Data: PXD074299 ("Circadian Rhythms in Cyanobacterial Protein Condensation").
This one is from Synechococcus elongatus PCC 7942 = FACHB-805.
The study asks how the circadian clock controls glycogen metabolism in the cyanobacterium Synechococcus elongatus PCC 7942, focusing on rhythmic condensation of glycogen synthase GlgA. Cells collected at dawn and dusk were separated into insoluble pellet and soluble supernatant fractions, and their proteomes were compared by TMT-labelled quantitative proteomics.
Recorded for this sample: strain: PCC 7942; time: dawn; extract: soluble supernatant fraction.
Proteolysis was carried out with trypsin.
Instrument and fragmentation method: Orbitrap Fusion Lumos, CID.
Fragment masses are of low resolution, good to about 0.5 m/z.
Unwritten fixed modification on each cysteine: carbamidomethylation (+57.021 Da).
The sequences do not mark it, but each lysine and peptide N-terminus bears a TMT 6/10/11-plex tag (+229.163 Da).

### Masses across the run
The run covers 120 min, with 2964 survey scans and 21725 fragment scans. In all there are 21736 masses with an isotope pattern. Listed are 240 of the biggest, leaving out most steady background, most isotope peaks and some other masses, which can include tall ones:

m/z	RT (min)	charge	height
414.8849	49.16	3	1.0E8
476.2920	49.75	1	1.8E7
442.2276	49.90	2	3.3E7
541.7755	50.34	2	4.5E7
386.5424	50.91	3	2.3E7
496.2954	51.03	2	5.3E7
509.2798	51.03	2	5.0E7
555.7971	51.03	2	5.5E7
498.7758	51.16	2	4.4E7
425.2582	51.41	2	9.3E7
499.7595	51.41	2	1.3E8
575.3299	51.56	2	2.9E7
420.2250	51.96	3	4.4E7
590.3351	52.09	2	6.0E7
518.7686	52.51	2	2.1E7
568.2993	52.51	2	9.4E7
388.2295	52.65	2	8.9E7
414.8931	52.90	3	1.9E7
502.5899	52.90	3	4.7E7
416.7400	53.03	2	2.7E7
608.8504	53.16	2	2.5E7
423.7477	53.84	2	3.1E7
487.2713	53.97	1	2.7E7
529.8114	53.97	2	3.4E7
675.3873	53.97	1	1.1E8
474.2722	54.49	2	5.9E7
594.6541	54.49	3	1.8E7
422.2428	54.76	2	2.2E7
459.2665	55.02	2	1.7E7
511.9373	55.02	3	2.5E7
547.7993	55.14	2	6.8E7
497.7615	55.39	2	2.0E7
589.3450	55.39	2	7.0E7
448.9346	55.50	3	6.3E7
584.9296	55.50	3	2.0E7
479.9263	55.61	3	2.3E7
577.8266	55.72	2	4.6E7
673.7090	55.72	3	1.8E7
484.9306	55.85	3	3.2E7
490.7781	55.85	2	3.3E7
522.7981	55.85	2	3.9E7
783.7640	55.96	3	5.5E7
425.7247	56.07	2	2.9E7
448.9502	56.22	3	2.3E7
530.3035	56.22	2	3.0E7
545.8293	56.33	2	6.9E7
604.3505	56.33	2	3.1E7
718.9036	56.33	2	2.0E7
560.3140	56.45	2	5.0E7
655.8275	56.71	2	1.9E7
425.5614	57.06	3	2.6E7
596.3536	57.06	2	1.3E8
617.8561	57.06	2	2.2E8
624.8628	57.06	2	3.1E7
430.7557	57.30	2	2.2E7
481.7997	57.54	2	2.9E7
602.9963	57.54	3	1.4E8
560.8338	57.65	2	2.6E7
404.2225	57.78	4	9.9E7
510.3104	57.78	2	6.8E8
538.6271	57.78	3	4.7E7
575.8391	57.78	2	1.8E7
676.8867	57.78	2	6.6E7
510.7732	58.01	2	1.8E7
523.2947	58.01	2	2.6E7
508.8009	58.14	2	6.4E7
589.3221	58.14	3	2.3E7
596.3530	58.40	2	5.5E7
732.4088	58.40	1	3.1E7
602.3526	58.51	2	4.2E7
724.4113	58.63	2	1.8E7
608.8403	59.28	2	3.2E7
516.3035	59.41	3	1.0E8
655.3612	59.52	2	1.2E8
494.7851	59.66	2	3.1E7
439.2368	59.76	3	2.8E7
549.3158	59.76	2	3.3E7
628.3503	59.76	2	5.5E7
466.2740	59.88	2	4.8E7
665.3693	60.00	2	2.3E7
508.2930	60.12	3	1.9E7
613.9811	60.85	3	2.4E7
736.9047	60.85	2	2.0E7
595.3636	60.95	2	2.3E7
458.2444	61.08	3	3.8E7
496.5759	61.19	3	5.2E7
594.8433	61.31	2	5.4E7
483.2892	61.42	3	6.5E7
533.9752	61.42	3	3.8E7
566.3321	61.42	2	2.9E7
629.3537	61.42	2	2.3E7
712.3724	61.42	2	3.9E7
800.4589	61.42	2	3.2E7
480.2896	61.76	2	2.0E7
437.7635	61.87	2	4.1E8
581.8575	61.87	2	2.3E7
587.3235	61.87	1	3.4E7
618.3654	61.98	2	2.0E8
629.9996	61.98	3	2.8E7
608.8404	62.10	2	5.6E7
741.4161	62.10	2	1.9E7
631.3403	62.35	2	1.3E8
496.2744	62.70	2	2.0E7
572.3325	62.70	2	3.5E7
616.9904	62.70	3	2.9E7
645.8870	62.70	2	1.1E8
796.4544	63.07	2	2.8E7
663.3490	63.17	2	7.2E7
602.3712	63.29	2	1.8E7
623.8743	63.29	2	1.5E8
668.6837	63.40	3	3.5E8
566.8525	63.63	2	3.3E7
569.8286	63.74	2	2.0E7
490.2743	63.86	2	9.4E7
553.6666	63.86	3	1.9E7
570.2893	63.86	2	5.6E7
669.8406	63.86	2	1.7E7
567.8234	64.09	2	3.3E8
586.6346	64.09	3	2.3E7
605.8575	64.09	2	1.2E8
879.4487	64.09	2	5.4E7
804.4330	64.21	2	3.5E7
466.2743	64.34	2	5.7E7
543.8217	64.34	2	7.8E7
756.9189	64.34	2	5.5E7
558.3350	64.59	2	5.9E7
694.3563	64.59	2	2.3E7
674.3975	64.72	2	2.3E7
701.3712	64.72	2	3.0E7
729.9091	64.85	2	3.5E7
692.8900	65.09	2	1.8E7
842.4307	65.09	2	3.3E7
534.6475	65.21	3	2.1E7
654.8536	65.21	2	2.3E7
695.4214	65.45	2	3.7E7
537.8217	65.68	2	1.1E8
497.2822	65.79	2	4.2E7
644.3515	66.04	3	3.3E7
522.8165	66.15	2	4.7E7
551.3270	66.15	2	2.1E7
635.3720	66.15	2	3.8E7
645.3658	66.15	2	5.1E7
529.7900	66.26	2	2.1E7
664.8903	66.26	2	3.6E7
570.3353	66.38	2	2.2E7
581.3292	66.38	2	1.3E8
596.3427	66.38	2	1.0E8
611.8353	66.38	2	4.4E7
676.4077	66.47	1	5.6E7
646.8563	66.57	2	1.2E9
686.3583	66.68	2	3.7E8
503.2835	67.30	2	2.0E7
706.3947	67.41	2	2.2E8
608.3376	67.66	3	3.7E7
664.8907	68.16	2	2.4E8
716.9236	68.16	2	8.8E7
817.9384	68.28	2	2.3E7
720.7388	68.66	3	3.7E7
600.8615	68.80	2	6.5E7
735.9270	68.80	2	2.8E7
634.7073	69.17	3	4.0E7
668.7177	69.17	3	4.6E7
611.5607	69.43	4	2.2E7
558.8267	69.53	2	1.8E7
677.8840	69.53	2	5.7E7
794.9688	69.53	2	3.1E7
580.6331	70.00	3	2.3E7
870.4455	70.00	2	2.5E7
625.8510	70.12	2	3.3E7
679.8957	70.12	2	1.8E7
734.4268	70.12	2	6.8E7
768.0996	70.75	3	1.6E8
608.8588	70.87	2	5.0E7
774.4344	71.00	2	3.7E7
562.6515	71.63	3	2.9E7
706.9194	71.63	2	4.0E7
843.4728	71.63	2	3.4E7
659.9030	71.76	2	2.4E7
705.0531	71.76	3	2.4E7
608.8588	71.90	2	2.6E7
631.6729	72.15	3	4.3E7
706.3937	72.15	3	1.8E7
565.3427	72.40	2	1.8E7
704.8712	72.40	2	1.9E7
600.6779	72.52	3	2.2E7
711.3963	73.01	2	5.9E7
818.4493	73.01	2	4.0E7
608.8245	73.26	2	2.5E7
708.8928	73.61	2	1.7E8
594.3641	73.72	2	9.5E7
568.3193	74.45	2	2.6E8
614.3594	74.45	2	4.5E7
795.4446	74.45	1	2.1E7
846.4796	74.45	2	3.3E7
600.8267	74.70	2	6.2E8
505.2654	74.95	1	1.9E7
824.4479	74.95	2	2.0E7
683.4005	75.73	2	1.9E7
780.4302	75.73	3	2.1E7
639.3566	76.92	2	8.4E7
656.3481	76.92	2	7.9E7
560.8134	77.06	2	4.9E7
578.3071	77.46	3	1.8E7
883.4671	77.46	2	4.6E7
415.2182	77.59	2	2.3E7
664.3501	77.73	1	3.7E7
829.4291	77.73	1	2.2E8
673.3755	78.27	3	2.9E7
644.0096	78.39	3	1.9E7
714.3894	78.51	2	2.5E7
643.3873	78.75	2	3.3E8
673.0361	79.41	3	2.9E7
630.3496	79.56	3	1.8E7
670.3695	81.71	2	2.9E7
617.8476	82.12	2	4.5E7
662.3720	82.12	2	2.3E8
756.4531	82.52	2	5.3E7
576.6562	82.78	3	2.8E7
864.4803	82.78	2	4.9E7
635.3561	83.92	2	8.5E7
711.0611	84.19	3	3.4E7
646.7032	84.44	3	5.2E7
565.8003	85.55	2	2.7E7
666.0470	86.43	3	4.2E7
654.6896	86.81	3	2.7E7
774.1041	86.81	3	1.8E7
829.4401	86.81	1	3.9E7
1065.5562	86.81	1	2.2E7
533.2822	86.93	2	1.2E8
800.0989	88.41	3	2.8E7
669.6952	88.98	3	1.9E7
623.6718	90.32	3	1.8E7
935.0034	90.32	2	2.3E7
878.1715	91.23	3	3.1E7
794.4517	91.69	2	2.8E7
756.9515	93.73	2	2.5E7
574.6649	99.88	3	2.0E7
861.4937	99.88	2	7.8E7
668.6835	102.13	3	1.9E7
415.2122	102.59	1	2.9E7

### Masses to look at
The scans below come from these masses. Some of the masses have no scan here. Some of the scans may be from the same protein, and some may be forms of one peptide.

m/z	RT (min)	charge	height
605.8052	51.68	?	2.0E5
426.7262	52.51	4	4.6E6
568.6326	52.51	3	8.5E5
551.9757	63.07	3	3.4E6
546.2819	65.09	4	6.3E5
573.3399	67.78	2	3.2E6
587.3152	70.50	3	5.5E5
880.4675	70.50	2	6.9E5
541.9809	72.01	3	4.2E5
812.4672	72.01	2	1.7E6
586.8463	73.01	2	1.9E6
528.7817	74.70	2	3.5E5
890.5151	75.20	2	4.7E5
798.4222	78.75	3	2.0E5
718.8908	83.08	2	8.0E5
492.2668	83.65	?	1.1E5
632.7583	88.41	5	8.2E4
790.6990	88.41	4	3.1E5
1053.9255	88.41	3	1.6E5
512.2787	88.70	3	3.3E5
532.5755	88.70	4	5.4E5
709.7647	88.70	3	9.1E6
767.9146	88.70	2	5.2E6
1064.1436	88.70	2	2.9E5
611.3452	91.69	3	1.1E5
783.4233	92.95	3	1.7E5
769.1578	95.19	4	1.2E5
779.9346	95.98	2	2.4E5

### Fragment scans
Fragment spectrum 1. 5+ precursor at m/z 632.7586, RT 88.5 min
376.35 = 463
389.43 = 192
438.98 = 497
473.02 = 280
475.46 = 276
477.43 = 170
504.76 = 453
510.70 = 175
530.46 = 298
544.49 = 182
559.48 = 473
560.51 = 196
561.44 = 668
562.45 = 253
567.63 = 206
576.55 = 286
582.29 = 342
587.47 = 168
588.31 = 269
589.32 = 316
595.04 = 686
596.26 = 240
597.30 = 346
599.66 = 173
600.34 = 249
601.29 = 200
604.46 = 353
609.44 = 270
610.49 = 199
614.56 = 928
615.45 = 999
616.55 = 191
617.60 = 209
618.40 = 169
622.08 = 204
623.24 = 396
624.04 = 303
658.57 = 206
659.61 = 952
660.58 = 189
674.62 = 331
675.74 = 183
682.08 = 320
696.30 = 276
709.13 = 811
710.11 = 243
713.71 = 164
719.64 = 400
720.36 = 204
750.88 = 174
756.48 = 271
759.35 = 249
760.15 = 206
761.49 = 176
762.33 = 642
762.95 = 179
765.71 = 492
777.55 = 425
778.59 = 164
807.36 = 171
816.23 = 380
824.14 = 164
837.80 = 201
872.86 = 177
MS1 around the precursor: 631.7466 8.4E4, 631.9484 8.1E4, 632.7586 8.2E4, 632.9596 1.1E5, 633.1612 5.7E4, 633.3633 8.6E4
Ion assignments:
376.35 y1
477.43 y2
576.55 y3
682.08 y16+++
719.64 y17+++
762.33 y18+++
777.55 b5
778.59 b5 isotope
816.23 b13++
872.86 b14++
Call: SIFEAVQINTQGILVEEERPTVTK
Estimated confidence: 99%
From: RfaE bifunctional protein, domain I (Synpcc7942_2339, Q31KQ0)

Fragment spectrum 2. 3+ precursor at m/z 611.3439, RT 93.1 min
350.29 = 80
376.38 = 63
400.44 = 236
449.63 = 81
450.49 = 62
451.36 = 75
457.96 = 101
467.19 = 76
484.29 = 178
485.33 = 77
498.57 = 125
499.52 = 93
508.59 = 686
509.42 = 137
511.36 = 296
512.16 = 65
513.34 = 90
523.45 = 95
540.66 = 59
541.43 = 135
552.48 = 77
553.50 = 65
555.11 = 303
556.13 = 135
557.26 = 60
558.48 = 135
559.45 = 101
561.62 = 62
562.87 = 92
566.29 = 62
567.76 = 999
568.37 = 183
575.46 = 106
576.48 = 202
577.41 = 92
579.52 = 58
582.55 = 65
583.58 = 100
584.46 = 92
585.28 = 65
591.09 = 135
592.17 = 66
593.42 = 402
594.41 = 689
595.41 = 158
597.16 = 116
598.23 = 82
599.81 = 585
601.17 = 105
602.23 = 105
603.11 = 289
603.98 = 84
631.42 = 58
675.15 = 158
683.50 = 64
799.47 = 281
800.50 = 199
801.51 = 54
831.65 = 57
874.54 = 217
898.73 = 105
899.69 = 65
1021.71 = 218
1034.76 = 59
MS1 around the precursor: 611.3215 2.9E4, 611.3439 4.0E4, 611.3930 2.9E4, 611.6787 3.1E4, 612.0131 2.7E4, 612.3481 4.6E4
Ion assignments:
400.44 y7++
484.29 y4
485.33 y4 isotope
508.59 b7-H2O++
631.42 y5
675.15 b10++
799.47 y7
831.65 b5
Call: LFEVLTTPAFPPDR
Estimated confidence: 90%
From: Processing protease (Synpcc7942_0375, Q31RB2)

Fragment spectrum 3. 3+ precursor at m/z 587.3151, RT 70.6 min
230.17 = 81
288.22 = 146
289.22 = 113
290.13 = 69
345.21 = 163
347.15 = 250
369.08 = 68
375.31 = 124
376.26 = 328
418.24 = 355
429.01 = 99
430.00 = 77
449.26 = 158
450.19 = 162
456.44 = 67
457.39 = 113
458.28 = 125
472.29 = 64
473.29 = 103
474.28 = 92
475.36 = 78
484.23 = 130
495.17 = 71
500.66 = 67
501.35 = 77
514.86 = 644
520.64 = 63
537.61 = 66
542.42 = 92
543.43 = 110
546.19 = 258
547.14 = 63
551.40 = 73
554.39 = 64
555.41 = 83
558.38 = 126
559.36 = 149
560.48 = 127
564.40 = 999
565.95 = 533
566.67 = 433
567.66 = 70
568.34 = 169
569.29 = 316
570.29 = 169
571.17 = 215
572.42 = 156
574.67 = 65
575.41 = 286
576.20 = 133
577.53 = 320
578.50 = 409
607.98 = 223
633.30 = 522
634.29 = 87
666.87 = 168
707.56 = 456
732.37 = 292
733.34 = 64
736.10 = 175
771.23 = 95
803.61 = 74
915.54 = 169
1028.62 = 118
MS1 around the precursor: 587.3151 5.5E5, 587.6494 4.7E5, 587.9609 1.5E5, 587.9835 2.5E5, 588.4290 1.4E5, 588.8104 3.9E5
Ion assignments:
347.15 y3
418.24 y4
457.39 b2
495.17 y10++
514.86 b7++
546.19 y5
547.14 y5 isotope
555.41 b8-H2O++
564.40 b8++
568.34 b3-NH3
607.98 b9++
633.30 y6
634.29 y6 isotope
707.56 b11++
732.37 y7
733.34 y7 isotope
736.10 b12++
915.54 b6
1028.62 b7
Call: QVQWSGIVSQAGDR
Estimated confidence: 99%
From: Purine nucleoside phosphorylase (Synpcc7942_0346, Q31RE1)

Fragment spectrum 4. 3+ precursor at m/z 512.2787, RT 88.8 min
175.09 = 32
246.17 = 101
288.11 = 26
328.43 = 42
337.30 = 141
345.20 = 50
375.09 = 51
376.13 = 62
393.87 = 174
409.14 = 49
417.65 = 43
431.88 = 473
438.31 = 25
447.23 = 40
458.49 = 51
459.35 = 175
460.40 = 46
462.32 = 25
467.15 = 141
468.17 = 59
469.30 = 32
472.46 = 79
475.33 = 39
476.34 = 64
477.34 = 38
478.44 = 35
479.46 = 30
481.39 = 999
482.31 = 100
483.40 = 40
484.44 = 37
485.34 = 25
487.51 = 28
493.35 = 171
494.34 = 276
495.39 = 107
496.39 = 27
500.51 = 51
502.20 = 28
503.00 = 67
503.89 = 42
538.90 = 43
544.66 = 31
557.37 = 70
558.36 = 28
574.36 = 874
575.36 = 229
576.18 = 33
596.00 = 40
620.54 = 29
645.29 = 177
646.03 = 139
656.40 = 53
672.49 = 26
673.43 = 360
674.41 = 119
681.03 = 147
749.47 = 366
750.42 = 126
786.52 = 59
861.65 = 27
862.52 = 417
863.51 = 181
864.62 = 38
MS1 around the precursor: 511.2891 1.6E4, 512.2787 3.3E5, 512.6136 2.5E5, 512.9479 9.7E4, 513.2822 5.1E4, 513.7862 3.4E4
Ion assignments:
175.09 y1
246.17 y2
337.30 y6++
345.20 y3
393.87 y7++
431.88 b5++
458.49 y8++
459.35 y4
460.40 y4 isotope
481.39 b6++
574.36 y5
575.36 y5 isotope
620.54 b3
645.29 b9++
673.43 y6
674.41 y6 isotope
681.03 b10++
749.47 b4
750.42 b4 isotope
786.52 y7
862.52 b5
863.51 b5 isotope
Call: WFGELVDNVAR
Estimated confidence: 99%
From: DUF2971 domain-containing protein (Synpcc7942_0761, Q31Q76)

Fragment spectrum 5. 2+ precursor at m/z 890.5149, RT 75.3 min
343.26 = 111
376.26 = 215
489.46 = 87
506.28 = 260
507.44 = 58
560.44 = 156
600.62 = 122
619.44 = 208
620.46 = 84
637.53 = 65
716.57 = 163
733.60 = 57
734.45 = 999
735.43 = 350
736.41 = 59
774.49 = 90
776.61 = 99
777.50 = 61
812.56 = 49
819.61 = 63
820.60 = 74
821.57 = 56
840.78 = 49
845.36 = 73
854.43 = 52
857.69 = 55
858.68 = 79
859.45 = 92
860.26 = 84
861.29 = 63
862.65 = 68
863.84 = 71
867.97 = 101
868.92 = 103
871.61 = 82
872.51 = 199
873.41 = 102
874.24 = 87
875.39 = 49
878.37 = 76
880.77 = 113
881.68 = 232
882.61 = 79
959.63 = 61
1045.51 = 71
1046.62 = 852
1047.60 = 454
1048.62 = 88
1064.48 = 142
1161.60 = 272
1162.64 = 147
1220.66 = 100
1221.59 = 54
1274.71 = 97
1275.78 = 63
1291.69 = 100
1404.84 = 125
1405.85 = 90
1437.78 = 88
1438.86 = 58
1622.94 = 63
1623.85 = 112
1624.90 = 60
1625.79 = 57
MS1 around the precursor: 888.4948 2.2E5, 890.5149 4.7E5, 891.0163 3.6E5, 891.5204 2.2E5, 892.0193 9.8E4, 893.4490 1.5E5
Ion assignments:
343.26 b1
376.26 y1
489.46 y2
506.28 b2
507.44 b2 isotope
560.44 y3
619.44 b3
620.46 b3 isotope
716.57 y5
734.45 b4
735.43 b4 isotope
881.68 prec-H2O++
959.63 y7
1046.62 y8
1047.60 y8 isotope
1064.48 b7
1161.60 y9
1162.64 y9 isotope
1220.66 b9
1221.59 b9 isotope
1274.71 y10
1275.78 y10 isotope
1291.69 b10
1404.84 b11
1405.85 b11 isotope
1437.78 y11
1438.86 y11 isotope
Call: LYLN[+0.9840]SNEGVAIK
Estimated confidence: 99%
From: DUF2971 domain-containing protein (Synpcc7942_0761, Q31Q76)

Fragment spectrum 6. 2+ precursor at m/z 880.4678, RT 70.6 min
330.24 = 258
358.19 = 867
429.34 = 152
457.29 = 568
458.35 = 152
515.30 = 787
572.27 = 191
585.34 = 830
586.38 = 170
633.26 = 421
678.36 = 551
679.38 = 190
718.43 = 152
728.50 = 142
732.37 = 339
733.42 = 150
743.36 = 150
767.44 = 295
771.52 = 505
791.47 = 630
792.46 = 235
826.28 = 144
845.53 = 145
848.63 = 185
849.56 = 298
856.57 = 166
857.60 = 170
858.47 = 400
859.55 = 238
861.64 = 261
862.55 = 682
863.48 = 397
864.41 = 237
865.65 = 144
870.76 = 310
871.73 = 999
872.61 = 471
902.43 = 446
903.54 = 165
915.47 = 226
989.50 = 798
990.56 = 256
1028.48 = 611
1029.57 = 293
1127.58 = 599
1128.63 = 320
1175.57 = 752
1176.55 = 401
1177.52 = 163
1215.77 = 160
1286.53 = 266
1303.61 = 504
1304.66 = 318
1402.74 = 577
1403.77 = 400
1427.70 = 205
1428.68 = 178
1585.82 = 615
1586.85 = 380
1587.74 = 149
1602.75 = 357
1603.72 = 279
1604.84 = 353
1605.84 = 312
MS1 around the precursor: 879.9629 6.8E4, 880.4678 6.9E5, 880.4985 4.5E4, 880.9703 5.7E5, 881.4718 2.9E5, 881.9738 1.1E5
Same neutral mass as scan 3, in a different charge state and at about the same time. Recurring here: scan 3's b2, b6, b7, y6 and y7.
Ion assignments:
330.24 a1
358.19 b1
429.34 a2
457.29 b2
458.35 b2 isotope
585.34 b3
586.38 b3 isotope
633.26 y6
732.37 y7
733.42 y7 isotope
743.36 a4
771.52 b4
845.53 y8
858.47 b5
859.55 b5 isotope
871.73 prec-H2O++
902.43 y9
903.54 y9 isotope
915.47 b6
989.50 y10
990.56 y10 isotope
1028.48 b7
1029.57 b7 isotope
1127.58 b8
1128.63 b8 isotope
1175.57 y11
1176.55 y11 isotope
1286.53 y12-NH3
1303.61 y12
1304.66 y12 isotope
1402.74 y13
1403.77 y13 isotope
1585.82 b13
1586.85 b13 isotope
Call: QVQWSGIVSQAGDR
Estimated confidence: 99%
From: Purine nucleoside phosphorylase (Synpcc7942_0346, Q31RE1)

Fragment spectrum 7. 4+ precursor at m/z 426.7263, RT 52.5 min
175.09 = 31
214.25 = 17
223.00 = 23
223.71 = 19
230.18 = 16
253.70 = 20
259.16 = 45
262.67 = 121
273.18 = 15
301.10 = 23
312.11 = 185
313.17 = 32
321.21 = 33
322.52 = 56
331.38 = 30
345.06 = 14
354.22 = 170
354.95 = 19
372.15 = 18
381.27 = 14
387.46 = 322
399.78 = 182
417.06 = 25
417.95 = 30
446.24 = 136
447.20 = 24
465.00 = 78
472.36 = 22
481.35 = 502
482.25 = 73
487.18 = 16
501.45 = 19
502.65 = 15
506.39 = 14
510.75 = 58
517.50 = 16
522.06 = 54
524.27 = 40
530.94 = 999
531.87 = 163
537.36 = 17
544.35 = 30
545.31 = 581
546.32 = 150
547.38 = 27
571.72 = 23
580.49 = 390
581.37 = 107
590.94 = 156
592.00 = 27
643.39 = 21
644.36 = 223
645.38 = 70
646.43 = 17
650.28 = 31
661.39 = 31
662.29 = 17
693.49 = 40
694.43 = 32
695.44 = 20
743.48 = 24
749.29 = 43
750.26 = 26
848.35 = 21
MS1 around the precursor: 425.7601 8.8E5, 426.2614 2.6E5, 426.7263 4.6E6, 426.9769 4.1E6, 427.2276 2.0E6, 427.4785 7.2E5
Ion assignments:
175.09 y1
262.67 y4++
312.11 y2
354.22 y8+++
387.46 y9+++
399.78 y6++
446.24 b2
447.20 b2 isotope
481.35 y7++
524.27 y4
530.94 y8++
545.31 b3
546.32 b3 isotope
580.49 y9++
590.94 b8++
643.39 y5-H2O
644.36 b4
645.38 b4 isotope
661.39 y5
662.29 y5 isotope
743.48 b5
Call: ESVVVYHHPDHR
Estimated confidence: 99%
From: Ferredoxin-thioredoxin reductase, variable chain (ftrV, P24018)

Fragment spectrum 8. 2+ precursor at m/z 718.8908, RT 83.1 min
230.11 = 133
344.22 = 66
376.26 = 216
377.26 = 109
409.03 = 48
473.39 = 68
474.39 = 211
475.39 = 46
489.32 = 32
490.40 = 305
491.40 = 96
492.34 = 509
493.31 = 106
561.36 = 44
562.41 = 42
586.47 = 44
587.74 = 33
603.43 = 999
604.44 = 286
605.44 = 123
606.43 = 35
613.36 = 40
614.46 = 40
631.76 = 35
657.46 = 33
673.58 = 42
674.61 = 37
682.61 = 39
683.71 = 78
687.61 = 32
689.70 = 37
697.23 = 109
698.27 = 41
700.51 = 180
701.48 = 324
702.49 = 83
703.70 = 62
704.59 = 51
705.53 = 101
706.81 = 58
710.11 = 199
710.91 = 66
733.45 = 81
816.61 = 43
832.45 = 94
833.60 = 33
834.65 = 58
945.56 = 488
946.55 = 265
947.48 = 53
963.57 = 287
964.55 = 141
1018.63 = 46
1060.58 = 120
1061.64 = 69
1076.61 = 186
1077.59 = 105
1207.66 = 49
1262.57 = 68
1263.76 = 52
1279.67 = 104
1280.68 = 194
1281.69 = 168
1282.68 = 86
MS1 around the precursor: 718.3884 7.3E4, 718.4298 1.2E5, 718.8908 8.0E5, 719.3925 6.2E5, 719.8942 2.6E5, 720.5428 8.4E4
Ion assignments:
344.22 y2-NH3
377.26 b1
473.39 y7++
474.39 y3
475.39 y3 isotope
492.34 b2
493.31 b2 isotope
603.43 y4
604.44 y4 isotope
605.44 b3
606.43 b3 isotope
710.11 prec-H2O++
733.45 b4
816.61 b5-H2O
832.45 y6
833.60 y6 isotope
834.65 b5
945.56 y7
963.57 b6
964.55 b6 isotope
1060.58 y8
1061.64 y8 isotope
1076.61 b7
1077.59 b7 isotope
Call: FDLQTEIWR
Estimated confidence: 99%
From: Uncharacterized protein (Synpcc7942_1321, Q31NL8)

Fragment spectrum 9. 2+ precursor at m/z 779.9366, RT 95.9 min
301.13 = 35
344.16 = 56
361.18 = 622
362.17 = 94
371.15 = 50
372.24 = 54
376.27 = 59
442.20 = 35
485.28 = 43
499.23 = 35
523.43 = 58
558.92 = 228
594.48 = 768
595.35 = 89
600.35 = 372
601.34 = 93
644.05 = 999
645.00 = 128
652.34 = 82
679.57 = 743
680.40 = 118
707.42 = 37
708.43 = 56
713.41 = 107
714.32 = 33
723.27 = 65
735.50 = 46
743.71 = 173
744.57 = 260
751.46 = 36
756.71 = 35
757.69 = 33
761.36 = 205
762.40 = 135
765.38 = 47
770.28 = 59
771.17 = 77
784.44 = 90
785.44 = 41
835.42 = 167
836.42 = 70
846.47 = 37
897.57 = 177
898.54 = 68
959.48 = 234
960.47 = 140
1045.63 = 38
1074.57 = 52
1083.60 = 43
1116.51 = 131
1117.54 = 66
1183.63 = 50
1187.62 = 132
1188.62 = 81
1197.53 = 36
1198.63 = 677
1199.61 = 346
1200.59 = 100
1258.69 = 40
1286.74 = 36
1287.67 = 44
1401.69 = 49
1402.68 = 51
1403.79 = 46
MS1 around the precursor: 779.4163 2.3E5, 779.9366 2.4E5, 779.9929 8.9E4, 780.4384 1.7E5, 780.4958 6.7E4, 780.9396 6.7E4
Ion assignments:
301.13 b1
361.18 y2
362.17 y2 isotope
372.24 b2
485.28 b3
594.48 y9++
600.35 b4
601.34 b4 isotope
713.41 b5
714.32 b5 isotope
784.44 b6
785.44 b6 isotope
846.47 y6
897.57 b7
898.54 b7 isotope
959.48 y7
960.47 y7 isotope
1074.57 y8
1083.60 b8
1187.62 y9
1188.62 y9 isotope
1198.63 b9
1199.61 b9 isotope
1258.69 y10
Call: AALDLAIWDWR
Estimated confidence: 99%
From: Dipeptide epimerase (Synpcc7942_2373, Q31KL6)

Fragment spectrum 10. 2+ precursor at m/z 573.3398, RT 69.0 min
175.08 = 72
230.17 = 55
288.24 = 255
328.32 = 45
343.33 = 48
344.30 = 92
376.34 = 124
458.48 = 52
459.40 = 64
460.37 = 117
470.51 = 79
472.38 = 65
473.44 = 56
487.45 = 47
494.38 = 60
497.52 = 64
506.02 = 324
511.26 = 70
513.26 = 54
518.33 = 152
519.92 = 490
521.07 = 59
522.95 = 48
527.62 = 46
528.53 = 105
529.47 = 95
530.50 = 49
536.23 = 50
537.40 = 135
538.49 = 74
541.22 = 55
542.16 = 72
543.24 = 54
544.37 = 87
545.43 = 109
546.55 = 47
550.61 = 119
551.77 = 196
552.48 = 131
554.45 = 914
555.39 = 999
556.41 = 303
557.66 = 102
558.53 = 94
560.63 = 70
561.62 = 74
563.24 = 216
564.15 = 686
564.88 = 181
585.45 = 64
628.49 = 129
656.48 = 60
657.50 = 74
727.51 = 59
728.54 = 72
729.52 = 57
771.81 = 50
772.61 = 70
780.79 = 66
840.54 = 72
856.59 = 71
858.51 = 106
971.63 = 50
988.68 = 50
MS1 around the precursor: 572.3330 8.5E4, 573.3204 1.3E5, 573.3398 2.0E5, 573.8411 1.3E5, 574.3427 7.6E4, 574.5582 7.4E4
Ion assignments:
175.08 y1
288.24 y2
343.33 b1
472.38 b2
544.37 y5-NH3
564.15 prec-H2O++
585.45 b3
656.48 y6-H2O
840.54 b6-H2O
858.51 b6
971.63 b7
Call: LEIESGLR
Estimated confidence: 50%
Not ruled out: none of these (50%)
From: Diguanylate cyclase/phosphodiesterase (GGDEF & EAL domains) with PAS/PAC sensor(S) (Synpcc7942_1382, Q31NF7), if the peptide is right

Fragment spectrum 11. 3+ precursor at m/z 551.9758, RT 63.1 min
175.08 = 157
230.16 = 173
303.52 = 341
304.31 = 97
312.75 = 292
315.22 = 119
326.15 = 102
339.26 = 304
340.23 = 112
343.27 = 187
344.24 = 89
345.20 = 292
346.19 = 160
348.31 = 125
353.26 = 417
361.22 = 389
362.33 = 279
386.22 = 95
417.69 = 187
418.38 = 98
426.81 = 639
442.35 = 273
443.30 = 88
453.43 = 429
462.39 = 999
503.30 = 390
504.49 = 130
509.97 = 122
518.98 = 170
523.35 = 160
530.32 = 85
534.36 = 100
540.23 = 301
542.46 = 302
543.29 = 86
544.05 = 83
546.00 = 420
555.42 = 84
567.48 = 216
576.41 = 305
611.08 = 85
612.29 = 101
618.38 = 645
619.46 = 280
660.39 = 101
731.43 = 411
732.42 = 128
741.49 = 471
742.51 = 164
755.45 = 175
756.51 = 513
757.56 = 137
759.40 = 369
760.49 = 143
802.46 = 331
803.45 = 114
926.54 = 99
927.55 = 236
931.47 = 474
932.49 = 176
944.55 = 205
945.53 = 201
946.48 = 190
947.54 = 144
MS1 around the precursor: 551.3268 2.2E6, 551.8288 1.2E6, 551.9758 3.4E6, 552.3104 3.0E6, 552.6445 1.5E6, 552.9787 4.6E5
Ion assignments:
175.08 y1
312.75 b4++
386.22 b2
426.81 b6++
453.43 b7-H2O++
462.39 b7++
503.30 y4
504.49 y4 isotope
509.97 b8-H2O++
518.98 b8++
523.35 b3
546.00 prec-H2O+++
567.48 b9-H2O++
576.41 b9++
611.08 b10-H2O++
618.38 y5
619.46 y5 isotope
731.43 y6
732.42 y6 isotope
802.46 y7
803.45 y7 isotope
931.47 y8
932.49 y8 isotope
Call: GVHTVEAIDSLQR
Estimated confidence: 99%
From: Sulfite reductase [ferredoxin] (sir, P30008)

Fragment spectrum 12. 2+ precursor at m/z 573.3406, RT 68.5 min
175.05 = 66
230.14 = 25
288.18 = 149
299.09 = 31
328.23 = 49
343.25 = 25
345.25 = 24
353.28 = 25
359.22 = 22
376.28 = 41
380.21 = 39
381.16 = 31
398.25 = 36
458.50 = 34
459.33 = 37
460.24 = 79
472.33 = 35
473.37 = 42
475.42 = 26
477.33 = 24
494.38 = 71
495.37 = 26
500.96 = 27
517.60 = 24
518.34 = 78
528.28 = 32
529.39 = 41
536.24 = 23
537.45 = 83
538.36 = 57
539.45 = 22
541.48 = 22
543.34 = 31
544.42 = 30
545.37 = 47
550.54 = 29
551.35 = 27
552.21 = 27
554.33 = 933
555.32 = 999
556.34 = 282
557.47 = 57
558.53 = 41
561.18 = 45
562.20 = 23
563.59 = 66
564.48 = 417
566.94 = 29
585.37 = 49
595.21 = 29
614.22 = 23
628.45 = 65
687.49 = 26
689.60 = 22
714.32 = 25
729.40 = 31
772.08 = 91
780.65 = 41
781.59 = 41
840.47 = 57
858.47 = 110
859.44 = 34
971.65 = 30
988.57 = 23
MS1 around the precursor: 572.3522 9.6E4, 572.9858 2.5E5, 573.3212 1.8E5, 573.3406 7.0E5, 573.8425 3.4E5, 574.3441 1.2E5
Ion assignments:
175.05 y1
288.18 y2
343.25 b1
345.25 y3
472.33 b2
543.34 y5-H2O
564.48 prec-H2O++
585.37 b3
714.32 b4
840.47 b6-H2O
858.47 b6
859.44 b6 isotope
971.65 b7
Call: LEIESGLR
Estimated confidence: 90%
From: Diguanylate cyclase/phosphodiesterase (GGDEF & EAL domains) with PAS/PAC sensor(S) (Synpcc7942_1382, Q31NF7)

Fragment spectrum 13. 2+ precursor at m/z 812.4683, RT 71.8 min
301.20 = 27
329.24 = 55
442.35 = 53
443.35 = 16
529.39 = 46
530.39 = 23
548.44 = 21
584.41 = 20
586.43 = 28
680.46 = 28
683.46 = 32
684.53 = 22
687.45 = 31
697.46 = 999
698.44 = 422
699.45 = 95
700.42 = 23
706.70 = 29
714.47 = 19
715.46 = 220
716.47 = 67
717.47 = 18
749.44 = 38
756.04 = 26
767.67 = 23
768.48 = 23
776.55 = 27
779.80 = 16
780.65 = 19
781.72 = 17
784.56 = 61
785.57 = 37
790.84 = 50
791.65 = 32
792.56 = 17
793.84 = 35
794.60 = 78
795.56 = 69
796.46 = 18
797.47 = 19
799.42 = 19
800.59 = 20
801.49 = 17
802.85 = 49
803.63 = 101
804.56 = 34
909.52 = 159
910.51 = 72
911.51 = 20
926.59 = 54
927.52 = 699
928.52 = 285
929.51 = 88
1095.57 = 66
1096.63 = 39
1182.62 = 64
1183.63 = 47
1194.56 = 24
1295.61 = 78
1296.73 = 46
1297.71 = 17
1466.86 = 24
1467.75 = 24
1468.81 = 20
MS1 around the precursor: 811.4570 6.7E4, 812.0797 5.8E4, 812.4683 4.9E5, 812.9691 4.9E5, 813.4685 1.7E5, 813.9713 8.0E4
Ion assignments:
301.20 a1
329.24 b1
442.35 b2
443.35 b2 isotope
586.43 b4
680.46 y7-NH3
687.45 a5
697.46 y7
698.44 y7 isotope
715.46 b5
716.47 b5 isotope
784.56 a6
803.63 prec-H2O++
909.52 y9
927.52 b7
928.52 b7 isotope
1182.62 y12
1183.63 y12 isotope
1194.56 b10
Call: VLSGEPDPAVLAAR
Estimated confidence: 99%
From: Sulfite reductase [ferredoxin] (sir, P30008)

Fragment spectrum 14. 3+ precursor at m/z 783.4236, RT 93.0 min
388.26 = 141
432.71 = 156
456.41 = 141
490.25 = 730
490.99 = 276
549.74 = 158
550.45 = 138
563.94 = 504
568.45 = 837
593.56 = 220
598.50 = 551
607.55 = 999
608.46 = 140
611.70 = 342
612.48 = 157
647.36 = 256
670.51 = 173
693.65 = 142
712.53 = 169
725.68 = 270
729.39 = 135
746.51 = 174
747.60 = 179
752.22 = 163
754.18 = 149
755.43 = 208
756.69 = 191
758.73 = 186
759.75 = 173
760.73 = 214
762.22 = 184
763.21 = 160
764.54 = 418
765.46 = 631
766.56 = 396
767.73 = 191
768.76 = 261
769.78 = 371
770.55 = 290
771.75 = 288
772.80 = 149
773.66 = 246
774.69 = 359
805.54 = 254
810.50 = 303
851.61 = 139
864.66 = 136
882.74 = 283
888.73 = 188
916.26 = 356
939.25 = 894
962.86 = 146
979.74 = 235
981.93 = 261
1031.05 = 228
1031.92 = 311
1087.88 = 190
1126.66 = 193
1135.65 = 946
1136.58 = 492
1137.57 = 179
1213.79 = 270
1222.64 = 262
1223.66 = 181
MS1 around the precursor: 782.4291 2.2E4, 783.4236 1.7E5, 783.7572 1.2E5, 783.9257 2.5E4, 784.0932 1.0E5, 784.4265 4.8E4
Ion assignments:
490.25 b7++
563.94 b8++
568.45 y9++
593.56 b3
598.50 b9-H2O++
607.55 b9++
611.70 y10++
647.36 y5
810.50 y6
851.61 b13++
864.66 b6
916.26 b14++
979.74 b7
1031.05 b16++
1087.88 b17++
1126.66 b8
1135.65 y9
1136.58 y9 isotope
1213.79 b9
1222.64 y10
1223.66 y10 isotope
Call: HILSLADFSPVEYEMVLR
Estimated confidence: 99%
From: Aspartate carbamoyltransferase catalytic subunit (pyrB, Q31QG7)

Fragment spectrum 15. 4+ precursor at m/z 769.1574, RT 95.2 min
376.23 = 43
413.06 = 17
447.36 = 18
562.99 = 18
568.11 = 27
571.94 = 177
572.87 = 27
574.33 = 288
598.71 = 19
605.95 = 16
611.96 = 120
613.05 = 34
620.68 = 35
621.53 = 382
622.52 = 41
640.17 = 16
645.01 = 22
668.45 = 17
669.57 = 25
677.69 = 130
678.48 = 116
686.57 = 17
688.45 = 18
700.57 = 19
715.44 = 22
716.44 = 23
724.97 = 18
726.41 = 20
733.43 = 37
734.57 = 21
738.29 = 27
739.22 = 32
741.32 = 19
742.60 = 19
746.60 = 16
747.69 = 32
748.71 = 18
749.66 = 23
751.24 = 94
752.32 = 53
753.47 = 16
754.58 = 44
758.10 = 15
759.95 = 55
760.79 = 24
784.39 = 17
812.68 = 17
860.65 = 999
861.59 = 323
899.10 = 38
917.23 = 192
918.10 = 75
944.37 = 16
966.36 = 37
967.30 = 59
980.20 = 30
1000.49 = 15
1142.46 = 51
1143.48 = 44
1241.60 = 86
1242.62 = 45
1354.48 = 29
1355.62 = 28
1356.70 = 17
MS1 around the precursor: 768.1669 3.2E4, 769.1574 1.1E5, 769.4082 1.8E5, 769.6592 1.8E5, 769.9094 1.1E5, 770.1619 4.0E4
Ion assignments:
376.23 y1
571.94 b7++
574.33 y12+++
611.96 y13+++
621.53 b8++ or b3
677.69 b9++
738.29 y10++
784.39 b4
860.65 y12++
917.23 y13++
1142.46 b7
1143.48 b7 isotope
1241.60 b8
1242.62 b8 isotope
Call: YIDYDNEVIPFNNIFYPITHK
Estimated confidence: 99%
From: DUF2971 domain-containing protein (Synpcc7942_0761, Q31Q76)

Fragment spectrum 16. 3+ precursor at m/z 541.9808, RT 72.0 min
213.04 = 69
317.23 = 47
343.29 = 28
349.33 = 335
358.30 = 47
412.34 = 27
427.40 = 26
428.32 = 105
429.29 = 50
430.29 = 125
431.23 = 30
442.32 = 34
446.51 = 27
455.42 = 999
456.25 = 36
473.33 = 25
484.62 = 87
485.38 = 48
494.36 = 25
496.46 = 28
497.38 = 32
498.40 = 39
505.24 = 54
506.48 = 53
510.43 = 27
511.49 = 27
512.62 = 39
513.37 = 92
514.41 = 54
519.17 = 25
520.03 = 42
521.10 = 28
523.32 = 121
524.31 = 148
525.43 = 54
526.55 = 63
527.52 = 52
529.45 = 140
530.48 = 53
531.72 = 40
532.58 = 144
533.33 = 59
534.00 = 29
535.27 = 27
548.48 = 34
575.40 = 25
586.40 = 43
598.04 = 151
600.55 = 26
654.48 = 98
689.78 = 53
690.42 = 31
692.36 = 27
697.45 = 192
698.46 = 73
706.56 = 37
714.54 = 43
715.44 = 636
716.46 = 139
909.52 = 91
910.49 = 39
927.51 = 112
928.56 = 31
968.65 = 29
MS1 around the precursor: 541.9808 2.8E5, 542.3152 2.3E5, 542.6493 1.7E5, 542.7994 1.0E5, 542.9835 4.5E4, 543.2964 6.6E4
Same neutral mass as scan 13, at another charge and at about the same time. The peaks in common include that scan's b2, b4, b5, b7, y7 and y9.
Ion assignments:
317.23 y3
349.33 y7++
430.29 y4
431.23 y4 isotope
442.32 b2
455.42 y9++
529.45 y5 or b3
586.40 b4
598.04 b10++
654.48 b11++
697.45 y7
698.46 y7 isotope
715.44 b5
716.46 b5 isotope
909.52 y9
910.49 y9 isotope
927.51 b7
928.56 b7 isotope
Call: VLSGEPDPAVLAAR
Estimated confidence: 99%
From: Sulfite reductase [ferredoxin] (sir, P30008)

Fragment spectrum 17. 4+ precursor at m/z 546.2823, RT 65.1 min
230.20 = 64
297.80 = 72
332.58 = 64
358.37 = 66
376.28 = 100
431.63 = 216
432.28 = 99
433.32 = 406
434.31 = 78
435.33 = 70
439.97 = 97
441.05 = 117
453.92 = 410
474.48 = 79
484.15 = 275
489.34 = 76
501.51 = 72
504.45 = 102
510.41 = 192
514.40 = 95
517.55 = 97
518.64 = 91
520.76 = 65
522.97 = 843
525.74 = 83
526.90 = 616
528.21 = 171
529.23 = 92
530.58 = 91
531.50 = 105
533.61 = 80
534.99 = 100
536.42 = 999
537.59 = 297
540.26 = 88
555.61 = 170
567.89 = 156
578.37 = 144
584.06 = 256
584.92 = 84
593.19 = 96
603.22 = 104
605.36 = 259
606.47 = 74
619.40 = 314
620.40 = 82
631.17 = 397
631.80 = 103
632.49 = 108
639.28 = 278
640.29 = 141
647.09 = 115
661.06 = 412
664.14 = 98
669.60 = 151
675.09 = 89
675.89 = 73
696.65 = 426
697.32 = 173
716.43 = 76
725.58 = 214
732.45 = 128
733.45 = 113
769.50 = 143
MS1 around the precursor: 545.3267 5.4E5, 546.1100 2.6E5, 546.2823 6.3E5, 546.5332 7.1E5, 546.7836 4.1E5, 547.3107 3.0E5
Ion assignments:
376.28 y1
433.32 y2
434.31 y2 isotope
526.90 b10+++
605.36 y4
606.47 y4 isotope
661.06 b8++
725.58 b9++
Call: YRDYLGWHEQGDGK
Estimated confidence: 90%
From: Sulfite reductase [ferredoxin] (sir, P30008)

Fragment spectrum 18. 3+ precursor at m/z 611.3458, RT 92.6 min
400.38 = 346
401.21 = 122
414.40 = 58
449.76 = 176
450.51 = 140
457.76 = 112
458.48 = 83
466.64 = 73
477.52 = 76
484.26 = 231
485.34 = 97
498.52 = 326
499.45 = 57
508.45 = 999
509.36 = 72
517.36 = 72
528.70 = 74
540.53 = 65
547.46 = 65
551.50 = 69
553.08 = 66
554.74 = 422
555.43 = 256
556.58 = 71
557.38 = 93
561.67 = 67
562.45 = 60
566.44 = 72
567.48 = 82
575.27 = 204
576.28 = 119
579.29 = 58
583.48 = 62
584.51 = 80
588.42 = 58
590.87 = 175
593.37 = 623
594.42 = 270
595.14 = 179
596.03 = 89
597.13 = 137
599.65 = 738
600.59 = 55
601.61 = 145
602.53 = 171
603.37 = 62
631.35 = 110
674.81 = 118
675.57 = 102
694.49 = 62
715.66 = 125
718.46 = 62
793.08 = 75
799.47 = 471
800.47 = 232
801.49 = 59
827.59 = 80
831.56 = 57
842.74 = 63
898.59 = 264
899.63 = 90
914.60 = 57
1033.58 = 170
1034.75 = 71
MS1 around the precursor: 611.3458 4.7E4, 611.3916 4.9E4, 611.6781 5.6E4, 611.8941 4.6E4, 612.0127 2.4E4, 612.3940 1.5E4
Same precursor as scan 2 and at about the same time. The peaks in common include scan 2's b5, b10++, y4, y5, y7 and y7++.
Ion assignments:
400.38 y7++
484.26 y4
485.34 y4 isotope
508.45 b7-H2O++
517.36 b7++
601.61 b9++
631.35 y5
674.81 b10++
718.46 b4
799.47 y7
800.47 y7 isotope
831.56 b5
914.60 b6-H2O
1033.58 b7
1034.75 b7 isotope
Call: LFEVLTTPAFPPDR
Estimated confidence: 90%
From: Processing protease (Synpcc7942_0375, Q31RB2)

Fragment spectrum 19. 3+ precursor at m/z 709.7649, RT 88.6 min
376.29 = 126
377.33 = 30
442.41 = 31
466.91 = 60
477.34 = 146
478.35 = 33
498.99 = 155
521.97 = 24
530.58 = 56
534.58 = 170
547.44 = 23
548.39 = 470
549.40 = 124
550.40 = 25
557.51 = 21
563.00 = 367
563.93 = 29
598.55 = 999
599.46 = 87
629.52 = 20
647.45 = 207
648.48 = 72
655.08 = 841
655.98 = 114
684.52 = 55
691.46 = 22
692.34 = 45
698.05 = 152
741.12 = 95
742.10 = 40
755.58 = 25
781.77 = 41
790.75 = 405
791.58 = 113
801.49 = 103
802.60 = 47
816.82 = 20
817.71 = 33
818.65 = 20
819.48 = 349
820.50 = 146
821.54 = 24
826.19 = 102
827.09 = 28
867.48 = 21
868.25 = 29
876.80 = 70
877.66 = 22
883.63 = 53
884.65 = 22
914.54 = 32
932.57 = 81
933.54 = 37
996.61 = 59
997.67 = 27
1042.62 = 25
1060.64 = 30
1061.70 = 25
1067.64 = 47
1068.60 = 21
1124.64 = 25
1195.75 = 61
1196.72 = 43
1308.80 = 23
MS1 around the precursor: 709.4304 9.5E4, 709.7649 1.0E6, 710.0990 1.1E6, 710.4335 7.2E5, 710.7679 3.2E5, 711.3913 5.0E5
Ion assignments:
376.29 y1
377.33 y1 isotope
477.34 y2
478.35 y2 isotope
498.99 b7++
534.58 b8++
548.39 y3
549.40 y3 isotope
563.00 b9++
598.55 b10++
629.52 y4-H2O
647.45 y4
648.48 y4 isotope
655.08 b11++
684.52 b4
741.12 b13++
755.58 b5
790.75 b14++
801.49 y6-H2O
802.60 y6-H2O isotope
819.48 y6
820.50 y6 isotope
826.19 b15++
867.48 b16-H2O++
883.63 b6
884.65 b6 isotope
914.54 y7-H2O
932.57 y7
933.54 y7 isotope
996.61 b7
997.67 b7 isotope
1042.62 y9-H2O
1060.64 y9
1061.70 y9 isotope
1067.64 b8
1068.60 b8 isotope
1124.64 b9
1195.75 b10
1196.72 b10 isotope
1308.80 b11
Call: EVLIAQIAGAIN[+0.9840]GVATK
Estimated confidence: 95%
From: Large ribosomal subunit protein uL10 (rplJ, Q31QK5)

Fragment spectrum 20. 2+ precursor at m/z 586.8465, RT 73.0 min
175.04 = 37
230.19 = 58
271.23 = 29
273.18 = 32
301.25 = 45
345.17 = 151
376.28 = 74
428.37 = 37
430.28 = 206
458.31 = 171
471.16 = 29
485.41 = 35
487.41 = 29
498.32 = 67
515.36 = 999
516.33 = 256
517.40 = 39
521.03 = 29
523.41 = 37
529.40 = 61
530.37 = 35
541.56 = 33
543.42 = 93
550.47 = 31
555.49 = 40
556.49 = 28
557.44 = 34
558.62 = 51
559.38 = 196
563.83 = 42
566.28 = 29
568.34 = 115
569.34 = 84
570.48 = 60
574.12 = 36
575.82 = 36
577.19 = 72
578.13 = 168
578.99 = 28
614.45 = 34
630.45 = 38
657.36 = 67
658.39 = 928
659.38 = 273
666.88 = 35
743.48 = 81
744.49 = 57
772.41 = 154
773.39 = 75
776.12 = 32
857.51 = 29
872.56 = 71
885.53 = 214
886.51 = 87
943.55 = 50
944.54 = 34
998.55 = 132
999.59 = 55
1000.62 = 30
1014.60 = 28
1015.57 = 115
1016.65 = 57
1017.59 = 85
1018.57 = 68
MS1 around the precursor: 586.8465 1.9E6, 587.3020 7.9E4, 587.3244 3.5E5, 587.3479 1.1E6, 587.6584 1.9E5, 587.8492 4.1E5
Ion assignments:
175.04 y1
271.23 y2-NH3
273.18 a1
301.25 b1
430.28 b2
498.32 y4-NH3
515.36 y4
516.33 y4 isotope
543.42 b3
578.13 prec-H2O++
658.39 b4
659.38 b4 isotope
743.48 y6
772.41 b5
773.39 b5 isotope
857.51 a6
872.56 y7
885.53 b6
886.51 b6 isotope
998.55 b7
999.59 b7 isotope
Call: AELDNLIR
Estimated confidence: 99%
From: N-acetyltransferase domain-containing protein (Synpcc7942_0055, Q31S82)

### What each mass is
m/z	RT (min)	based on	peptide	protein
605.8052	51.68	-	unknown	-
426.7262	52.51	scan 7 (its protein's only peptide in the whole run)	ESVVVYHHPDHR	ftrV (rests on one peptide)
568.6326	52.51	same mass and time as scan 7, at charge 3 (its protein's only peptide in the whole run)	ESVVVYHHPDHR	ftrV (rests on one peptide)
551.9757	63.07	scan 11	GVHTVEAIDSLQR	sir
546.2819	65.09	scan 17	YRDYLGWHEQGDGK	sir
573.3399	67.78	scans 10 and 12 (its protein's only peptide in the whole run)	LEIESGLR	Diguanylate cyclase/phosphodiesterase (GGDEF & EAL domains) with PAS/PAC sensor(S) (Q31NF7) (rests on one peptide)
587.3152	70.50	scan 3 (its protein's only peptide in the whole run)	QVQWSGIVSQAGDR	Purine nucleoside phosphorylase (Q31RE1) (rests on one peptide)
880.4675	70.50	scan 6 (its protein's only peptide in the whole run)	QVQWSGIVSQAGDR	Purine nucleoside phosphorylase (Q31RE1) (rests on one peptide)
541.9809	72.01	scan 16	VLSGEPDPAVLAAR	sir
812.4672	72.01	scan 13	VLSGEPDPAVLAAR	sir
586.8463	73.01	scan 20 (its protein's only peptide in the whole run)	AELDNLIR	N-acetyltransferase domain-containing protein (Q31S82) (rests on one peptide)
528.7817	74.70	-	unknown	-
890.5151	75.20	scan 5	LYLN[+0.9840]SNEGVAIK	DUF2971 domain-containing protein (Q31Q76)
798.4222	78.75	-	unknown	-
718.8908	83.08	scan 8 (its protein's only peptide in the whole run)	FDLQTEIWR	Uncharacterized protein (Q31NL8) (rests on one peptide)
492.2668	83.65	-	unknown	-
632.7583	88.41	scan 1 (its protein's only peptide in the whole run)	SIFEAVQINTQGILVEEERPTVTK	RfaE bifunctional protein, domain I (Q31KQ0) (rests on one peptide)
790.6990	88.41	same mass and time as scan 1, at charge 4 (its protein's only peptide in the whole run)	SIFEAVQINTQGILVEEERPTVTK	RfaE bifunctional protein, domain I (Q31KQ0) (rests on one peptide)
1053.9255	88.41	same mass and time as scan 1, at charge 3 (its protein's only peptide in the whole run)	SIFEAVQINTQGILVEEERPTVTK	RfaE bifunctional protein, domain I (Q31KQ0) (rests on one peptide)
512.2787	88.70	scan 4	WFGELVDNVAR	DUF2971 domain-containing protein (Q31Q76)
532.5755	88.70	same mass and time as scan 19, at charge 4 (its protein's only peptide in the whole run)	EVLIAQIAGAIN[+0.9840]GVATK	rplJ (rests on one peptide)
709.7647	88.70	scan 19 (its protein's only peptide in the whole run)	EVLIAQIAGAIN[+0.9840]GVATK	rplJ (rests on one peptide)
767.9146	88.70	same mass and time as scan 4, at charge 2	WFGELVDNVAR	DUF2971 domain-containing protein (Q31Q76)
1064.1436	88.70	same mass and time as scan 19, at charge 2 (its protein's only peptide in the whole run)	EVLIAQIAGAIN[+0.9840]GVATK	rplJ (rests on one peptide)
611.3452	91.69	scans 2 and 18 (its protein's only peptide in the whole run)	LFEVLTTPAFPPDR	Processing protease (Q31RB2) (rests on one peptide)
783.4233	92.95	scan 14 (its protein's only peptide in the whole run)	HILSLADFSPVEYEMVLR	pyrB (rests on one peptide)
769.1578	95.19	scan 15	YIDYDNEVIPFNNIFYPITHK	DUF2971 domain-containing protein (Q31Q76)
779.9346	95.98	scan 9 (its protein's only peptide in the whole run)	AALDLAIWDWR	Dipeptide epimerase (Q31KL6) (rests on one peptide)

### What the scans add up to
- Scans 4, 5 and 15: 3 peptides of DUF2971 domain-containing protein (Synpcc7942_0761, Q31Q76). These scans cover residues 106-117, 141-161 and 213-223 of its 242 residues.
- Scans 11, 13, 16 and 17: 3 peptides of Sulfite reductase [ferredoxin] (sir, P30008). These scans cover residues 188-201, 352-365 and 429-441 of its 624 residues.